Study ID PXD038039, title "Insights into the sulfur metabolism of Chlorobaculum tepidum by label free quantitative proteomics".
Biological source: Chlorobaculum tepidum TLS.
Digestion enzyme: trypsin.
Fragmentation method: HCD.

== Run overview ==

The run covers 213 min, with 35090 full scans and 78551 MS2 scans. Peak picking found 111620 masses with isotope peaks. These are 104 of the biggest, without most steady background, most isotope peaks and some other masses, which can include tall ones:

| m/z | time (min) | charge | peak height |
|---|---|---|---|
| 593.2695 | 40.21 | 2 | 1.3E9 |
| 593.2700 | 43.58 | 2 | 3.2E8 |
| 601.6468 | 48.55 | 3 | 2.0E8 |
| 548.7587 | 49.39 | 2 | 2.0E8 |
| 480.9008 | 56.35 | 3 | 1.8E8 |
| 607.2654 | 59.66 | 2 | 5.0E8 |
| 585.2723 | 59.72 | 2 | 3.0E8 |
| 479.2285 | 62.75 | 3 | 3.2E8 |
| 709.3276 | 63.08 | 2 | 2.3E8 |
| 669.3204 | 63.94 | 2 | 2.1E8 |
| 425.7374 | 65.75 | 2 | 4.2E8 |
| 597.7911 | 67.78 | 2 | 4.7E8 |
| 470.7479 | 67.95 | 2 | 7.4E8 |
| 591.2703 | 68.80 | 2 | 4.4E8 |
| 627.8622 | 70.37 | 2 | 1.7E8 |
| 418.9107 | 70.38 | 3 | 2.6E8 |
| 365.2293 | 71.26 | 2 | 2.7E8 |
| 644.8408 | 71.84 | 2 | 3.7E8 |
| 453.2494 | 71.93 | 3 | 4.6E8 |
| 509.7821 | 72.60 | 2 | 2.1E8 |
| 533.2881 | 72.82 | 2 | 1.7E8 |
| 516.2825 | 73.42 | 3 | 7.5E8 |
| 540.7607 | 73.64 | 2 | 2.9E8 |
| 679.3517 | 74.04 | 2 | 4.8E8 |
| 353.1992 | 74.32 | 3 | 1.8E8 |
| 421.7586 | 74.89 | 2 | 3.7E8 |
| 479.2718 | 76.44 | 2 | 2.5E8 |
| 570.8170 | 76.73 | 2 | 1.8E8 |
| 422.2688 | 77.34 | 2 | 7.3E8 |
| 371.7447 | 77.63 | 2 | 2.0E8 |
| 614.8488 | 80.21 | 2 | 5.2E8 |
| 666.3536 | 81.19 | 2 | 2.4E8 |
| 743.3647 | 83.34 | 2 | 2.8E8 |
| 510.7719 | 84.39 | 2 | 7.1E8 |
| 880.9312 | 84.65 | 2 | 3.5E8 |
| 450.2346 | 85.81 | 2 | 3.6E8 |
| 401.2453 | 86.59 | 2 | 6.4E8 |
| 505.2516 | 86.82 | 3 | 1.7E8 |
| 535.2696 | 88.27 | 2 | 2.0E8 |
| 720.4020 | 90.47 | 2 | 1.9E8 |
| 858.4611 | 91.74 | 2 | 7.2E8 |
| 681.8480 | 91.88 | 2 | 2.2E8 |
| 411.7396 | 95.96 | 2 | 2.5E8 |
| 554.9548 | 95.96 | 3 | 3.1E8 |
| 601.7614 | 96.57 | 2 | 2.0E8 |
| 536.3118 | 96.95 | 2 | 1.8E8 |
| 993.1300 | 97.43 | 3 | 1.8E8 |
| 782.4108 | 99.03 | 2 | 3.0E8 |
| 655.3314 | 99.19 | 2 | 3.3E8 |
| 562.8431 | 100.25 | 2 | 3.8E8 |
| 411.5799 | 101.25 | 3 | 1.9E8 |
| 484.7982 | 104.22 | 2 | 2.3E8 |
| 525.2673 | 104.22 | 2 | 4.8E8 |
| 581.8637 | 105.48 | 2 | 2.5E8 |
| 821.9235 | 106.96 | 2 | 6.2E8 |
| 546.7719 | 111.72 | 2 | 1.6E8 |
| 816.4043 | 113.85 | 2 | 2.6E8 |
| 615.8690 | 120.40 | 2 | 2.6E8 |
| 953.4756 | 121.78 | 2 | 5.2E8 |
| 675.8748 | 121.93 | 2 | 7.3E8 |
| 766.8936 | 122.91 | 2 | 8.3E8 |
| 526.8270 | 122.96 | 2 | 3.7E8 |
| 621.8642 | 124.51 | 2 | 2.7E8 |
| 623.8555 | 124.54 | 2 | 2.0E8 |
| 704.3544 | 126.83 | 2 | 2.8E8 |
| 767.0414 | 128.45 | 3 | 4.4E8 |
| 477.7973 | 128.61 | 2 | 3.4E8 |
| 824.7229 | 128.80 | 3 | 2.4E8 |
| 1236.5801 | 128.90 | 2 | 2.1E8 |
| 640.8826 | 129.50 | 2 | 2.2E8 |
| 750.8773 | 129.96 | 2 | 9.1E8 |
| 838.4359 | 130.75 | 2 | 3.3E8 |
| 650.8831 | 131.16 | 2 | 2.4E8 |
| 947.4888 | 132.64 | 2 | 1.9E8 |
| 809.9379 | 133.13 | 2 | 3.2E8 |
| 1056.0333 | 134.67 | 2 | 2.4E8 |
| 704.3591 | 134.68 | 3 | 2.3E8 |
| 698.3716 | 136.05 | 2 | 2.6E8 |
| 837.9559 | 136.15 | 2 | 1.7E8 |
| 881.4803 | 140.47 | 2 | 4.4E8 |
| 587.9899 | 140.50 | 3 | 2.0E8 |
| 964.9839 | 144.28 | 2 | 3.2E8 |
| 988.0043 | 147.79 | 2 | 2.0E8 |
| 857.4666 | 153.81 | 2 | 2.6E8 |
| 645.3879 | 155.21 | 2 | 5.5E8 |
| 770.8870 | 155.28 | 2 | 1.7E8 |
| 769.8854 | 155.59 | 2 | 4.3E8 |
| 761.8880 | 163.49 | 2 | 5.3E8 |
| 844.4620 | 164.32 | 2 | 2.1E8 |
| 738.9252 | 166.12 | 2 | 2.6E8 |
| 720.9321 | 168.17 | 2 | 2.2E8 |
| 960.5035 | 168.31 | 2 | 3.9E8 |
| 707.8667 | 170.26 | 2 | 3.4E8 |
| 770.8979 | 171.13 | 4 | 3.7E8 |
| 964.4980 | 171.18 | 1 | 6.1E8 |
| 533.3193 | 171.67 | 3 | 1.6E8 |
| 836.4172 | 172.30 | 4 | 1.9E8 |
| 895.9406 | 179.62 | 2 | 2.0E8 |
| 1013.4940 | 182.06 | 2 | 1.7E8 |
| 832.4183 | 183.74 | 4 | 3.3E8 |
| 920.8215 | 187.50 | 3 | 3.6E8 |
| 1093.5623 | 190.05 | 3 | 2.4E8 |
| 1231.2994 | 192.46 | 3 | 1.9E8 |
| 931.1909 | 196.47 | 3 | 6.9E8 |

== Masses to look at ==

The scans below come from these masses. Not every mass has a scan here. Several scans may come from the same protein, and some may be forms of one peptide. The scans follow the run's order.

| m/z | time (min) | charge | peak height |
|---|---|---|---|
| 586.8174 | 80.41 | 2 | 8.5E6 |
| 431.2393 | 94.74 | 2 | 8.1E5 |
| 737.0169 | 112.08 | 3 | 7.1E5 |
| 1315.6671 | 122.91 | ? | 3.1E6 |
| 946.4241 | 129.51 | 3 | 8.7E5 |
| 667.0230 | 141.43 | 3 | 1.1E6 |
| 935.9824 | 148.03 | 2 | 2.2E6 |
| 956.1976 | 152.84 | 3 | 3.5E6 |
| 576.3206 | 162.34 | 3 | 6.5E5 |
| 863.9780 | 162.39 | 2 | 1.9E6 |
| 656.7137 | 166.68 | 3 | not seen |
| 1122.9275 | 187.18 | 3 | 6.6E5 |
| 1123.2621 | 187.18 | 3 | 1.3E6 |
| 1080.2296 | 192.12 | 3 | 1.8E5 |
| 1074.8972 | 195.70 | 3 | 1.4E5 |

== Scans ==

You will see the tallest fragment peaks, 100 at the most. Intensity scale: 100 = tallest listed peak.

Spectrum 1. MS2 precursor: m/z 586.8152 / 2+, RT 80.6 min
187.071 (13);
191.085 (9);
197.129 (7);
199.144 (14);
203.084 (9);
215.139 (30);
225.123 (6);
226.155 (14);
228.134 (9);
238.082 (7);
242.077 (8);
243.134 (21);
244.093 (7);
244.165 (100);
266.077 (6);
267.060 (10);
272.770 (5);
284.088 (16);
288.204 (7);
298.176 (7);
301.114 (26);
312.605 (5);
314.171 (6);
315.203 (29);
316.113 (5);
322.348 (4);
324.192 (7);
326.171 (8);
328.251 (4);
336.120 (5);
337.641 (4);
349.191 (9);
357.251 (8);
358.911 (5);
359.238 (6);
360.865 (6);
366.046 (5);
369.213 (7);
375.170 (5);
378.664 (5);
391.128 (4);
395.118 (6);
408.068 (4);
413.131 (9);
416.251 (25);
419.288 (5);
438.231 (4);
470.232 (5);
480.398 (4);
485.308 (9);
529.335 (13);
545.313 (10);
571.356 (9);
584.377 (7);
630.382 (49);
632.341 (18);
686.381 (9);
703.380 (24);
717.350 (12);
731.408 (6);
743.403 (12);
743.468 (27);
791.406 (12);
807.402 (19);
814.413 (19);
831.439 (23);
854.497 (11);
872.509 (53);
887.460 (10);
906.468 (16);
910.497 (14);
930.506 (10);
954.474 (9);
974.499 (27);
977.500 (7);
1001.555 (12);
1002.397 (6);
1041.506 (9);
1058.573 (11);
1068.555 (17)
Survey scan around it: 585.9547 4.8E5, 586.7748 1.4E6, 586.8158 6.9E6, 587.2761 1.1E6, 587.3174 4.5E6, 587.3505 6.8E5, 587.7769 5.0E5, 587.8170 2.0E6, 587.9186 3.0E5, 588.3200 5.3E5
Peptide call: NGEELTLTAPK, high
Source protein: Zinc metalloprotease (CT0124, Q8KG44)
Annotation: 244.165 [y2]; 315.203 [y3]; 416.251 [y4]; 529.335 [y5]; 630.382 [y6]; 743.468 [y7]; 872.509 [y8]; 1001.555 [y9]; 1058.573 [y10]; 301.114 [b3]; 226.155 [y2-H2O]; 298.176 [y3-NH3]; 854.497 [y8-H2O]; 284.088 [b3-NH3]; 413.131 [b4-NH3]; 316.113 [int. GEE]
Another precursor seems to contribute: VVDQM[Oxidation]VGALPK (2+), giving 199.144 [b2]; 314.171 [b3]; 357.251 [y3]; 485.308 [y5]; 584.377 [y6]; 731.408 [y7]; 974.499 [y9]

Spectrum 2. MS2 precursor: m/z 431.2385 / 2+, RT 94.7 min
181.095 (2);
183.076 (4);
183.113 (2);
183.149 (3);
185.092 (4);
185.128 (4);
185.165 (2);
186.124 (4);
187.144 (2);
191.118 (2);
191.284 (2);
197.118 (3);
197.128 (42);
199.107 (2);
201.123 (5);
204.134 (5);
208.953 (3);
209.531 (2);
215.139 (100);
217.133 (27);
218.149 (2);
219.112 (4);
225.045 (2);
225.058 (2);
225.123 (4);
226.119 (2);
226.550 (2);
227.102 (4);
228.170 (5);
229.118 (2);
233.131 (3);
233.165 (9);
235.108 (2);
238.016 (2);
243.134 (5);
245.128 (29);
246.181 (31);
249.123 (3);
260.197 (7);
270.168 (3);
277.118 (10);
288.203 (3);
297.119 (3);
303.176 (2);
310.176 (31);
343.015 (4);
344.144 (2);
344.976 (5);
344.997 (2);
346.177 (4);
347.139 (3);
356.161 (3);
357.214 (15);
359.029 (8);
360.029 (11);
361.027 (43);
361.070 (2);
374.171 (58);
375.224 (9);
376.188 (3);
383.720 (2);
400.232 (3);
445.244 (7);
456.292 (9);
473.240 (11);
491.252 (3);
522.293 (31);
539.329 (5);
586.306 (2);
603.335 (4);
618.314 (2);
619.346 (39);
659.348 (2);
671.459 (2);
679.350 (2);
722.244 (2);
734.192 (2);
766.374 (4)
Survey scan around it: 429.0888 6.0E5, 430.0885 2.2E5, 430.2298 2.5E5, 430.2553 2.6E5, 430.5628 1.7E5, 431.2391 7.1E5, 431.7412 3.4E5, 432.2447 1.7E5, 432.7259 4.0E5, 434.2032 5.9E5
Peptide call: EIPFEVK, high
Source protein: Zinc metalloprotease (CT0124, Q8KG44)
Annotation: 246.181 [y2]; 375.224 [y3]; 522.293 [y4]; 619.346 [y5]; 310.176 [y5²⁺]; 243.134 [b2]; 228.170 [y2-H2O]; 357.214 [y3-H2O]; 225.123 [b2-H2O]; 215.139 [a2]; 356.161 [int. PFE-H2O]; 374.171 [int. PFE]; 376.188 [int. FEV]; 473.240 [int. PFEV]

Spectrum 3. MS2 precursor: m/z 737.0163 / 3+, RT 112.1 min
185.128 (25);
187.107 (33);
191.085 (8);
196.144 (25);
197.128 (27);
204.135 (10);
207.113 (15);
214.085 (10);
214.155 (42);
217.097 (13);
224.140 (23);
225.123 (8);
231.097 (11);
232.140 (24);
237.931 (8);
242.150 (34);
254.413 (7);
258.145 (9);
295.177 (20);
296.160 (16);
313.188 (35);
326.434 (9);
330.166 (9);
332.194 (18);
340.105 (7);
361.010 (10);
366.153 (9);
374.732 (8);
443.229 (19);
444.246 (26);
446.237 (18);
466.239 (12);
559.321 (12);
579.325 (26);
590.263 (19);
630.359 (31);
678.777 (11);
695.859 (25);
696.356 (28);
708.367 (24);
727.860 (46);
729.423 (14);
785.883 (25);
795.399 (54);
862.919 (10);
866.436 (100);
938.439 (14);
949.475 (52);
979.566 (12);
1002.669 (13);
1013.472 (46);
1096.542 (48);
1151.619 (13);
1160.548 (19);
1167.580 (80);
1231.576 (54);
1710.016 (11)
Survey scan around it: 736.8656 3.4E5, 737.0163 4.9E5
Peptide call: SVFSSMGM[Oxidation]QSGDHLVAINGQK, high
Source protein: Zinc metalloprotease (CT0124, Q8KG44)
Annotation: 332.194 [y3]; 446.237 [y4]; 559.321 [y5]; 630.359 [y6]; 729.423 [y7]; 979.566 [y9]; 1151.619 [y11]; 785.883 [y15²⁺]; 938.439 [y18²⁺]; 187.107 [b2]; 258.145 [y2-NH3]
Another precursor seems to contribute: QLAFM[Oxidation]ASELYQR (2+), giving 242.150 [b2]; 313.188 [b3]; 466.239 [y3]; 579.325 [y4]; 708.367 [y5]; 795.399 [y6]; 866.436 [y7]; 1013.472 [y8]; 1160.548 [y9]; 1231.576 [y10]

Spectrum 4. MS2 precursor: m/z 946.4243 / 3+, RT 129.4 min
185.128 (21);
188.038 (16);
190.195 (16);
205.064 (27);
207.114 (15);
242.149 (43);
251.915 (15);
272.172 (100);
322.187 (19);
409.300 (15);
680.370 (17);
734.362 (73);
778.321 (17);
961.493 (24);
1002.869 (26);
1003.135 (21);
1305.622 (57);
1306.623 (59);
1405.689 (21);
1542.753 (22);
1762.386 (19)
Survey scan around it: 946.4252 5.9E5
Peptide call: IAGMIDESM[Oxidation]DTDHVSQEVQPWEFR isolated at M+1, moderate or IAGM[Oxidation]IDESMDTDHVSQEVQPWEFR isolated at M+1, very low
Too few site-determining ions to place the modification firmly.
Source protein: Zinc metalloprotease (CT0124, Q8KG44)
Annotation under the best match: 322.187 [y2]; 734.362 [y5]; 961.493 [y7]; 1305.622 [y10]; 185.128 [b2]; 242.149 [b3]; 1306.623 [y10 13C]

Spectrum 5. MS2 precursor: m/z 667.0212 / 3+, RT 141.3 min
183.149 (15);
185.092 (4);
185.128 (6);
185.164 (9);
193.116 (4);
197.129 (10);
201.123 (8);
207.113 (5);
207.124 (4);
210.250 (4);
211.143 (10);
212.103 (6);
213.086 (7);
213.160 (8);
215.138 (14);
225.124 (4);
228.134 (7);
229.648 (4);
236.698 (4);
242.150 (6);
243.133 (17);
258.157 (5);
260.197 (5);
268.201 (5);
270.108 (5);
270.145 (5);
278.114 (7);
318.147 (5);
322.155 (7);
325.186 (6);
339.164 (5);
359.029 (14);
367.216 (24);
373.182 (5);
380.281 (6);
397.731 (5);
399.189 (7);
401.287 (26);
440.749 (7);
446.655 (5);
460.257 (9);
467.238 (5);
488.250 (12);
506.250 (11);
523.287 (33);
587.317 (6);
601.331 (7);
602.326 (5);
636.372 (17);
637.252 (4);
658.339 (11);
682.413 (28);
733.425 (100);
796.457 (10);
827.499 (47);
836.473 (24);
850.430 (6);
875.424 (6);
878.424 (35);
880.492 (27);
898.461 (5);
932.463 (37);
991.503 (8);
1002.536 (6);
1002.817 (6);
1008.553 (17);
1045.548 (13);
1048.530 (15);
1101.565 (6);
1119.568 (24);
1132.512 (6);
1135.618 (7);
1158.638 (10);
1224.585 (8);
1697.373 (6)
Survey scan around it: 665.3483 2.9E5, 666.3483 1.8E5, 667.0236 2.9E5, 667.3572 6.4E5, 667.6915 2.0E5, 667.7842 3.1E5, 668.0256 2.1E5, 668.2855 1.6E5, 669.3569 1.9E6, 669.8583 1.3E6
Peptide call: KIGETEYGIGAFPIGGYVK, high
Source protein: Zinc metalloprotease (CT0124, Q8KG44)
Annotation: 523.287 [y5]; 636.372 [y6]; 733.425 [y7]; 367.216 [y7²⁺]; 880.492 [y8]; 440.749 [y8²⁺]; 1008.553 [y10]; 658.339 [b6]; 878.424 [b8]; 991.503 [b9]; 1048.530 [b10]; 1119.568 [b11]; 225.124 [y4-NH3²⁺]; 1101.565 [b11-H2O]; 850.430 [a8]; 228.134 [int. GIG]; 242.150 [int. IGA]; 278.114 [int. GGY]; 325.186 [int. PIGG]; 488.250 [int. PIGGY]; 587.317 [int. PIGGYV]

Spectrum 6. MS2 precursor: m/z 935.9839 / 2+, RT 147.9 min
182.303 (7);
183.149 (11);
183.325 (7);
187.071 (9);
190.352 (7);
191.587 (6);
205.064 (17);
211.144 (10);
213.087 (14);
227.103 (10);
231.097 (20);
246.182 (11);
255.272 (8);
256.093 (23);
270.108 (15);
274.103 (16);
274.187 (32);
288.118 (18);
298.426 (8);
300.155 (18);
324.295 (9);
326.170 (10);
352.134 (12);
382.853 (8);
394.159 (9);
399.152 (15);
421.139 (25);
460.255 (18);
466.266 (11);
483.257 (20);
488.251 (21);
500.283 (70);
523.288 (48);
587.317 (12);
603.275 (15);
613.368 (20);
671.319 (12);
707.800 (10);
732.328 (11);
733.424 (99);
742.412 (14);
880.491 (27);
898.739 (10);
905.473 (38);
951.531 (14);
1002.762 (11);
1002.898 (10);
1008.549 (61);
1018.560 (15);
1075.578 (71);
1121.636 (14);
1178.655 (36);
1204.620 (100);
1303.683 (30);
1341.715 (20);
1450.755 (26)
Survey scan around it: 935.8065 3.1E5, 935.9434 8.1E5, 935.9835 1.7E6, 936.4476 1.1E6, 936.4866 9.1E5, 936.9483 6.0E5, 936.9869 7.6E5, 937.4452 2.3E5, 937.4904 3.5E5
Relative to scan 5, the neutral mass is about 128.09 Da lighter. Recurring here: that scan's y5, y7, y8 and y10.
Peptide call: IGETEYGIGAFPIGGYVK, very high
Source protein: Zinc metalloprotease (CT0124, Q8KG44)
Annotation: 246.182 [y2]; 466.266 [y4]; 523.288 [y5]; 733.424 [y7]; 880.491 [y8]; 951.531 [y9]; 1008.549 [y10]; 1121.636 [y11]; 1178.655 [y12]; 1341.715 [y13]; 300.155 [b3]; 270.108 [int. GET-H2O]; 288.118 [int. GET]; 394.159 [int. TEY]; 488.251 [int. PIGGY]; 587.317 [int. PIGGYV]
Another precursor seems to contribute: DTGM[Oxidation]FVEGIYEIPEVR (2+), giving 274.103 [b3]; 274.187 [y2]; 421.139 [b4]; 500.283 [y4]; 613.368 [y5]; 742.412 [y6]; 905.473 [y7]; 1018.560 [y8]; 1075.578 [y9]; 1204.620 [y10]; 1303.683 [y11]; 1450.755 [y12]

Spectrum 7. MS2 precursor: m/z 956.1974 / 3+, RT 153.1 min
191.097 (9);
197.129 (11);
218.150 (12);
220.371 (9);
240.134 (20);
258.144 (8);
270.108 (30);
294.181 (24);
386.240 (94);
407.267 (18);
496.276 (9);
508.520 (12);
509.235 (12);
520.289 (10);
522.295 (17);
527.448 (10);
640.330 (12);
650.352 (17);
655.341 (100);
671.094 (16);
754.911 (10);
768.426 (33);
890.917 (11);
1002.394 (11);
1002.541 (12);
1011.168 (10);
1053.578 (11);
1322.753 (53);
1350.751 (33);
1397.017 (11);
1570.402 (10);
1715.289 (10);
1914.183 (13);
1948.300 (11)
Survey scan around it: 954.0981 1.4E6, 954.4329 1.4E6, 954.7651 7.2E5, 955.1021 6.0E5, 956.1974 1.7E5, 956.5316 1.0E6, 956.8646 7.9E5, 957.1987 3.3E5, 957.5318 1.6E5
Peptide call: INGNQSIGIRPTVPPVIDQVLPGDPAAK, high
Source protein: Zinc metalloprotease (CT0124, Q8KG44)
Annotation: 218.150 [y2]; 386.240 [y4]; 655.341 [y7]; 768.426 [y8]; 1053.578 [b10]; 1350.751 [b13]; 1322.753 [a13]; 197.129 [int. VP]; 240.134 [int. PAA]; 258.144 [int. SIG]; 270.108 [int. PGD]; 294.181 [int. VPP]; 407.267 [int. PPVI]; 509.235 [int. PGDPAA]; 522.295 [int. PPVID]; 650.352 [int. PPVIDQ]

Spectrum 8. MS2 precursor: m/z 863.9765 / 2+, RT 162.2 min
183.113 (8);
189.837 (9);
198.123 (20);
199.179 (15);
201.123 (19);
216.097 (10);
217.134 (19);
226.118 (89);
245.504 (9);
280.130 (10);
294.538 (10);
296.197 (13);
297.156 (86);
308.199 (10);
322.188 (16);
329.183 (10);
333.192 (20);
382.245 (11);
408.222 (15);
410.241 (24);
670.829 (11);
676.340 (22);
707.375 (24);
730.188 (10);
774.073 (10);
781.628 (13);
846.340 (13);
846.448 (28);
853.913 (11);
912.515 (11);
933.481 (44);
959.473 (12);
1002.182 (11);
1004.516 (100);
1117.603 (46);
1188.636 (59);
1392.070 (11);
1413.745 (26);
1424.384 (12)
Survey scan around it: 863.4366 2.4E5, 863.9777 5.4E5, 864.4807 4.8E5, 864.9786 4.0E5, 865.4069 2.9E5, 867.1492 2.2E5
Peptide call: LSLPQAIASGLNQTWK, very high
Source protein: Zinc metalloprotease (CT0124, Q8KG44)
Annotation: 333.192 [y2]; 676.340 [y5]; 846.448 [y7]; 933.481 [y8]; 1004.516 [y9]; 1117.603 [y10]; 1188.636 [y11]; 1413.745 [y13]; 707.375 [y13²⁺]; 201.123 [b2]; 183.113 [b2-H2O]; 296.197 [b3-H2O]; 198.123 [int. PQ-CO]; 216.097 [int. ASG]; 226.118 [int. PQ]; 297.156 [int. PQA]; 329.183 [int. IASG]; 410.241 [int. LPQA]

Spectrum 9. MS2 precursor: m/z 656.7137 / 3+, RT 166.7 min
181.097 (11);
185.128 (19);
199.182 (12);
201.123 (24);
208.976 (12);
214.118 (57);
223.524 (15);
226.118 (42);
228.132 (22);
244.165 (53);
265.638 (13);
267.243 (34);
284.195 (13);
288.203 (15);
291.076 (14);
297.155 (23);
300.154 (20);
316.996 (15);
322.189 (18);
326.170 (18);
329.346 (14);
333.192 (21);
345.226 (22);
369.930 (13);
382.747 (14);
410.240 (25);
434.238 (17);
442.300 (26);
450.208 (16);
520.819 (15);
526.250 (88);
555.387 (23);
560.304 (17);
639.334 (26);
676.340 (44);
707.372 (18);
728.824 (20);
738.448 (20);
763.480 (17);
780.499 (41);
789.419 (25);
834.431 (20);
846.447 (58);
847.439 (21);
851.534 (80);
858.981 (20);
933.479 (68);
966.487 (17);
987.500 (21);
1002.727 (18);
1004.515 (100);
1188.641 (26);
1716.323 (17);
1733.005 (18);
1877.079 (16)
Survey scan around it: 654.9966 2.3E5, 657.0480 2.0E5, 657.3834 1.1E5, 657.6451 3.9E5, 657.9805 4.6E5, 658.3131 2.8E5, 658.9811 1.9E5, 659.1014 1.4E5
Compared with scan 8, the neutral mass is about 241.18 Da heavier. The peaks in common include that scan's y2, y5, y7, y8, y9, y11 and y13²⁺. Shifted by that mass: scan 8's b2 to 442.300 (b4 here).
Peptide call: IKLSLPQAIASGLNQTWK, very high
Source protein: Zinc metalloprotease (CT0124, Q8KG44)
Annotation: 333.192 [y2]; 434.238 [y3]; 676.340 [y5]; 789.419 [y6]; 846.447 [y7]; 933.479 [y8]; 1004.515 [y9]; 1188.641 [y11]; 707.372 [y13²⁺]; 442.300 [b4]; 555.387 [b5]; 780.499 [b7]; 851.534 [b8]; 987.500 [y9-NH3]; 763.480 [b7-NH3]; 297.155 [int. PQA]; 410.240 [int. LPQA]

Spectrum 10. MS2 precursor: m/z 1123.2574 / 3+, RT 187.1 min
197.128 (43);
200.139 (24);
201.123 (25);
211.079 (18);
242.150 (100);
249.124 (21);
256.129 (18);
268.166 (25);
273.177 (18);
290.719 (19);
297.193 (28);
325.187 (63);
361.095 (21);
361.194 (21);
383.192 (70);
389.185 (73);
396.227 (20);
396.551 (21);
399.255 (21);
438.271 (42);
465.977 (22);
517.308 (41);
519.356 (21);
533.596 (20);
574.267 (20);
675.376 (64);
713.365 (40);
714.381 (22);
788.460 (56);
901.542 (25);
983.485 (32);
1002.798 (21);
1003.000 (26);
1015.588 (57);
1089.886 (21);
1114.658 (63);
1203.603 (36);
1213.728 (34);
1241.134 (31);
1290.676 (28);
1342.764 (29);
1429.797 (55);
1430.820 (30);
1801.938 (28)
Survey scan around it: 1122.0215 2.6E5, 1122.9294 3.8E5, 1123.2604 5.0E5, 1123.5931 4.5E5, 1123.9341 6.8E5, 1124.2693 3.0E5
Peptide call: AGIM[Oxidation]PGGLITAIN[Deamidated]GSPVADWSEVVNIISANAGKK, high
Source protein: Zinc metalloprotease (CT0124, Q8KG44)
Annotation: 517.308 [y5]; 675.376 [y7]; 788.460 [y8]; 901.542 [y9]; 1015.588 [y10]; 1114.658 [y11]; 1213.728 [y12]; 1342.764 [y13]; 1429.797 [y14]; 1801.938 [y17]; 242.150 [b3]; 389.185 [b4]; 713.365 [b8]; 325.187 [b4-CH4SO]; 197.128 [int. PV]; 201.123 [int. IS]; 268.166 [int. PVA]; 383.192 [int. PVAD]; 438.271 [int. PGGLI]

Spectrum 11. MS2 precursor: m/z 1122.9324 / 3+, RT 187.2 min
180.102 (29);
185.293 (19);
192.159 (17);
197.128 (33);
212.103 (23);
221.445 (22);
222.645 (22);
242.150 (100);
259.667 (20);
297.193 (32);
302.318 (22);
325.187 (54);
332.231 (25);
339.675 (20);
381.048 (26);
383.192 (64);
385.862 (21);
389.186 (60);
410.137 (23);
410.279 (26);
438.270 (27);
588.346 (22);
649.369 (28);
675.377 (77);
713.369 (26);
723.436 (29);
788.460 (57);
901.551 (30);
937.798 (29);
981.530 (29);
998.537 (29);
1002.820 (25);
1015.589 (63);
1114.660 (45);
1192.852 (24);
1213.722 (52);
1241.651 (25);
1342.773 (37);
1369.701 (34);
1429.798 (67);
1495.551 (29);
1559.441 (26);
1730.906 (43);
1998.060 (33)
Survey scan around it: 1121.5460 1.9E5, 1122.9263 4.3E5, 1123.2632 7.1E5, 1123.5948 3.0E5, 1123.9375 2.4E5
Relative to scan 10, the neutral mass is about 0.97 Da lighter. Recurring here: scan 10's y7, y8, y9, y10, y11, y12, y13 and y14.
Peptide call: AGIM[Oxidation]PGGLITAINGSPVADWSEVVNIISANAGKK, high
Source protein: Zinc metalloprotease (CT0124, Q8KG44)
Annotation: 332.231 [y3]; 588.346 [y6]; 675.377 [y7]; 788.460 [y8]; 901.551 [y9]; 1015.589 [y10]; 1114.660 [y11]; 1213.722 [y12]; 1342.773 [y13]; 1429.798 [y14]; 1730.906 [y16]; 1998.060 [y19]; 242.150 [b3]; 389.186 [b4]; 713.369 [b8]; 998.537 [b11]; 1369.701 [b15]; 325.187 [b4-CH4SO]; 649.369 [b8-CH4SO]; 197.128 [int. PV]; 212.103 [int. PGG]; 383.192 [int. PVAD]; 438.270 [int. PGGLI]

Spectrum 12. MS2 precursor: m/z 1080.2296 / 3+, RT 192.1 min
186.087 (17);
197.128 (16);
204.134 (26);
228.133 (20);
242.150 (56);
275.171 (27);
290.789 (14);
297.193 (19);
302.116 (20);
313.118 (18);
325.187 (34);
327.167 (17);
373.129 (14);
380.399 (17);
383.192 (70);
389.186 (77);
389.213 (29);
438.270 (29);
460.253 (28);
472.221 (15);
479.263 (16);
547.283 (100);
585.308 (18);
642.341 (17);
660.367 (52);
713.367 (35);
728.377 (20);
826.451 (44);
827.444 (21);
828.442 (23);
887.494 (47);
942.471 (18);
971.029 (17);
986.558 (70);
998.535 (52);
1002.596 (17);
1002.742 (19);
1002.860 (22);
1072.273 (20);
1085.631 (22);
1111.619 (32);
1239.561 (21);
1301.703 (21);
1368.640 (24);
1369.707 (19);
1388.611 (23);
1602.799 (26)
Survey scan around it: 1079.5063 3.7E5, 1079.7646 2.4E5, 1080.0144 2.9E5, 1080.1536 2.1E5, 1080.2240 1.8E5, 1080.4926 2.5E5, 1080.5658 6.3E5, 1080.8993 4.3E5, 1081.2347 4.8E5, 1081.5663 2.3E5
Against scan 11, this peptide measures about 128.11 Da lighter. Shared peaks include scan 11's b3, b4, b8, b11 and b15. Moved by the same mass: that scan's y8 to 660.367 (y7 here), y10 to 887.494 (y9 here), y11 to 986.558 (y10 here), y12 to 1085.631 (y11 here), y14 to 1301.703 (y13 here).
Peptide call: AGIM[Oxidation]PGGLITAINGSPVADWSEVVNIISANAGK, very high
Source protein: Zinc metalloprotease (CT0124, Q8KG44)
Annotation: 204.134 [y2]; 275.171 [y3]; 389.213 [y4]; 460.253 [y5]; 547.283 [y6]; 660.367 [y7]; 887.494 [y9]; 986.558 [y10]; 1085.631 [y11]; 1301.703 [y13]; 1602.799 [y15]; 242.150 [b3]; 389.186 [b4]; 713.367 [b8]; 826.451 [b9]; 998.535 [b11]; 1111.619 [b12]; 1369.707 [b15]; 325.187 [b4-CH4SO]; 479.263 [b6-CH4SO]; 186.087 [int. AN]; 197.128 [int. PV]; 228.133 [int. IN]; 302.116 [int. DW]; 383.192 [int. PVAD]; 438.270 [int. PGGLI]; 472.221 [int. VADW]
Another precursor seems to contribute: LRDVSYFGDADQFSFTGSADDDVVYQYR (3+), giving 728.377 [y5]; 827.444 [y6]; 942.471 [y7]; 1239.561 [b11]

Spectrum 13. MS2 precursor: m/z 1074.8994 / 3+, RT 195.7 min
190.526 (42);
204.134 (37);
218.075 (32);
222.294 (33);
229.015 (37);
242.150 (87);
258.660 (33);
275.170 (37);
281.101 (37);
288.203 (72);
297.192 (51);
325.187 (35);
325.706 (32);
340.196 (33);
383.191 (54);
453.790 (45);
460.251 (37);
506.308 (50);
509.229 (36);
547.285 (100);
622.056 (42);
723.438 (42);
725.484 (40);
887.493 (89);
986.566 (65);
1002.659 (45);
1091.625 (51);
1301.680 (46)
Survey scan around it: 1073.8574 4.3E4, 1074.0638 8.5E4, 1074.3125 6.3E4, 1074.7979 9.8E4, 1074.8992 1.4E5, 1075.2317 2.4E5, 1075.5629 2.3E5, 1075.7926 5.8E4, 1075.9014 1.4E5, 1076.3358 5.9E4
Against scan 12, this peptide measures about 15.99 Da lighter. Shared peaks include scan 12's b3, y2, y3, y5, y6, y9 and y10.
Peptide call: AGIMPGGLITAINGSPVADWSEVVNIISANAGK, low
Source protein: Zinc metalloprotease (CT0124, Q8KG44), if the peptide is right
Annotation: 204.134 [y2]; 275.170 [y3]; 460.251 [y5]; 547.285 [y6]; 887.493 [y9]; 986.566 [y10]; 242.150 [b3]; 325.187 [int. PGGL]; 383.191 [int. PVAD]

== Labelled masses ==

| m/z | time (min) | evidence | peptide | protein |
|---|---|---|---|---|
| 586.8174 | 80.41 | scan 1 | NGEELTLTAPK | Zinc metalloprotease (Q8KG44) |
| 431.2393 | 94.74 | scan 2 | EIPFEVK | Zinc metalloprotease (Q8KG44) |
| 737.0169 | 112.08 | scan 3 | SVFSSMGM[Oxidation]QSGDHLVAINGQK | Zinc metalloprotease (Q8KG44) |
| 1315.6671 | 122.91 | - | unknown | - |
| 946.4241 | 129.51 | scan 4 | IAGMIDESM[Oxidation]DTDHVSQEVQPWEFR isolated at M+1 (site uncertain) | Zinc metalloprotease (Q8KG44) |
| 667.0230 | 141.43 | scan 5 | KIGETEYGIGAFPIGGYVK | Zinc metalloprotease (Q8KG44) |
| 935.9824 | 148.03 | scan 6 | IGETEYGIGAFPIGGYVK | Zinc metalloprotease (Q8KG44) |
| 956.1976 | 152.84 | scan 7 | INGNQSIGIRPTVPPVIDQVLPGDPAAK | Zinc metalloprotease (Q8KG44) |
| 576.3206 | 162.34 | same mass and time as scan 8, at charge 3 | LSLPQAIASGLNQTWK | Zinc metalloprotease (Q8KG44) |
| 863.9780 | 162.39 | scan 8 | LSLPQAIASGLNQTWK | Zinc metalloprotease (Q8KG44) |
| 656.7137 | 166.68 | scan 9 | IKLSLPQAIASGLNQTWK | Zinc metalloprotease (Q8KG44) |
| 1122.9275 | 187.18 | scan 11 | AGIM[Oxidation]PGGLITAINGSPVADWSEVVNIISANAGKK | Zinc metalloprotease (Q8KG44) |
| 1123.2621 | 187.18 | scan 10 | AGIM[Oxidation]PGGLITAIN[Deamidated]GSPVADWSEVVNIISANAGKK | Zinc metalloprotease (Q8KG44) |
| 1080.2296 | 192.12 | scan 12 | AGIM[Oxidation]PGGLITAINGSPVADWSEVVNIISANAGK | Zinc metalloprotease (Q8KG44) |
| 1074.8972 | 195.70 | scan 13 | AGIMPGGLITAINGSPVADWSEVVNIISANAGK (uncertain) | Zinc metalloprotease (Q8KG44), if the peptide is right |

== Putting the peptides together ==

- Scans 1, 2, 3, 4, 5, 6, 7, 8, 9, 10, 11 and 12: 11 peptides of Zinc metalloprotease (CT0124, Q8KG44). These scans cover residues 54-96, 146-166, 191-201, 207-268, 321-338 and 421-427 of its 453 residues. Scan 13 may belong here too.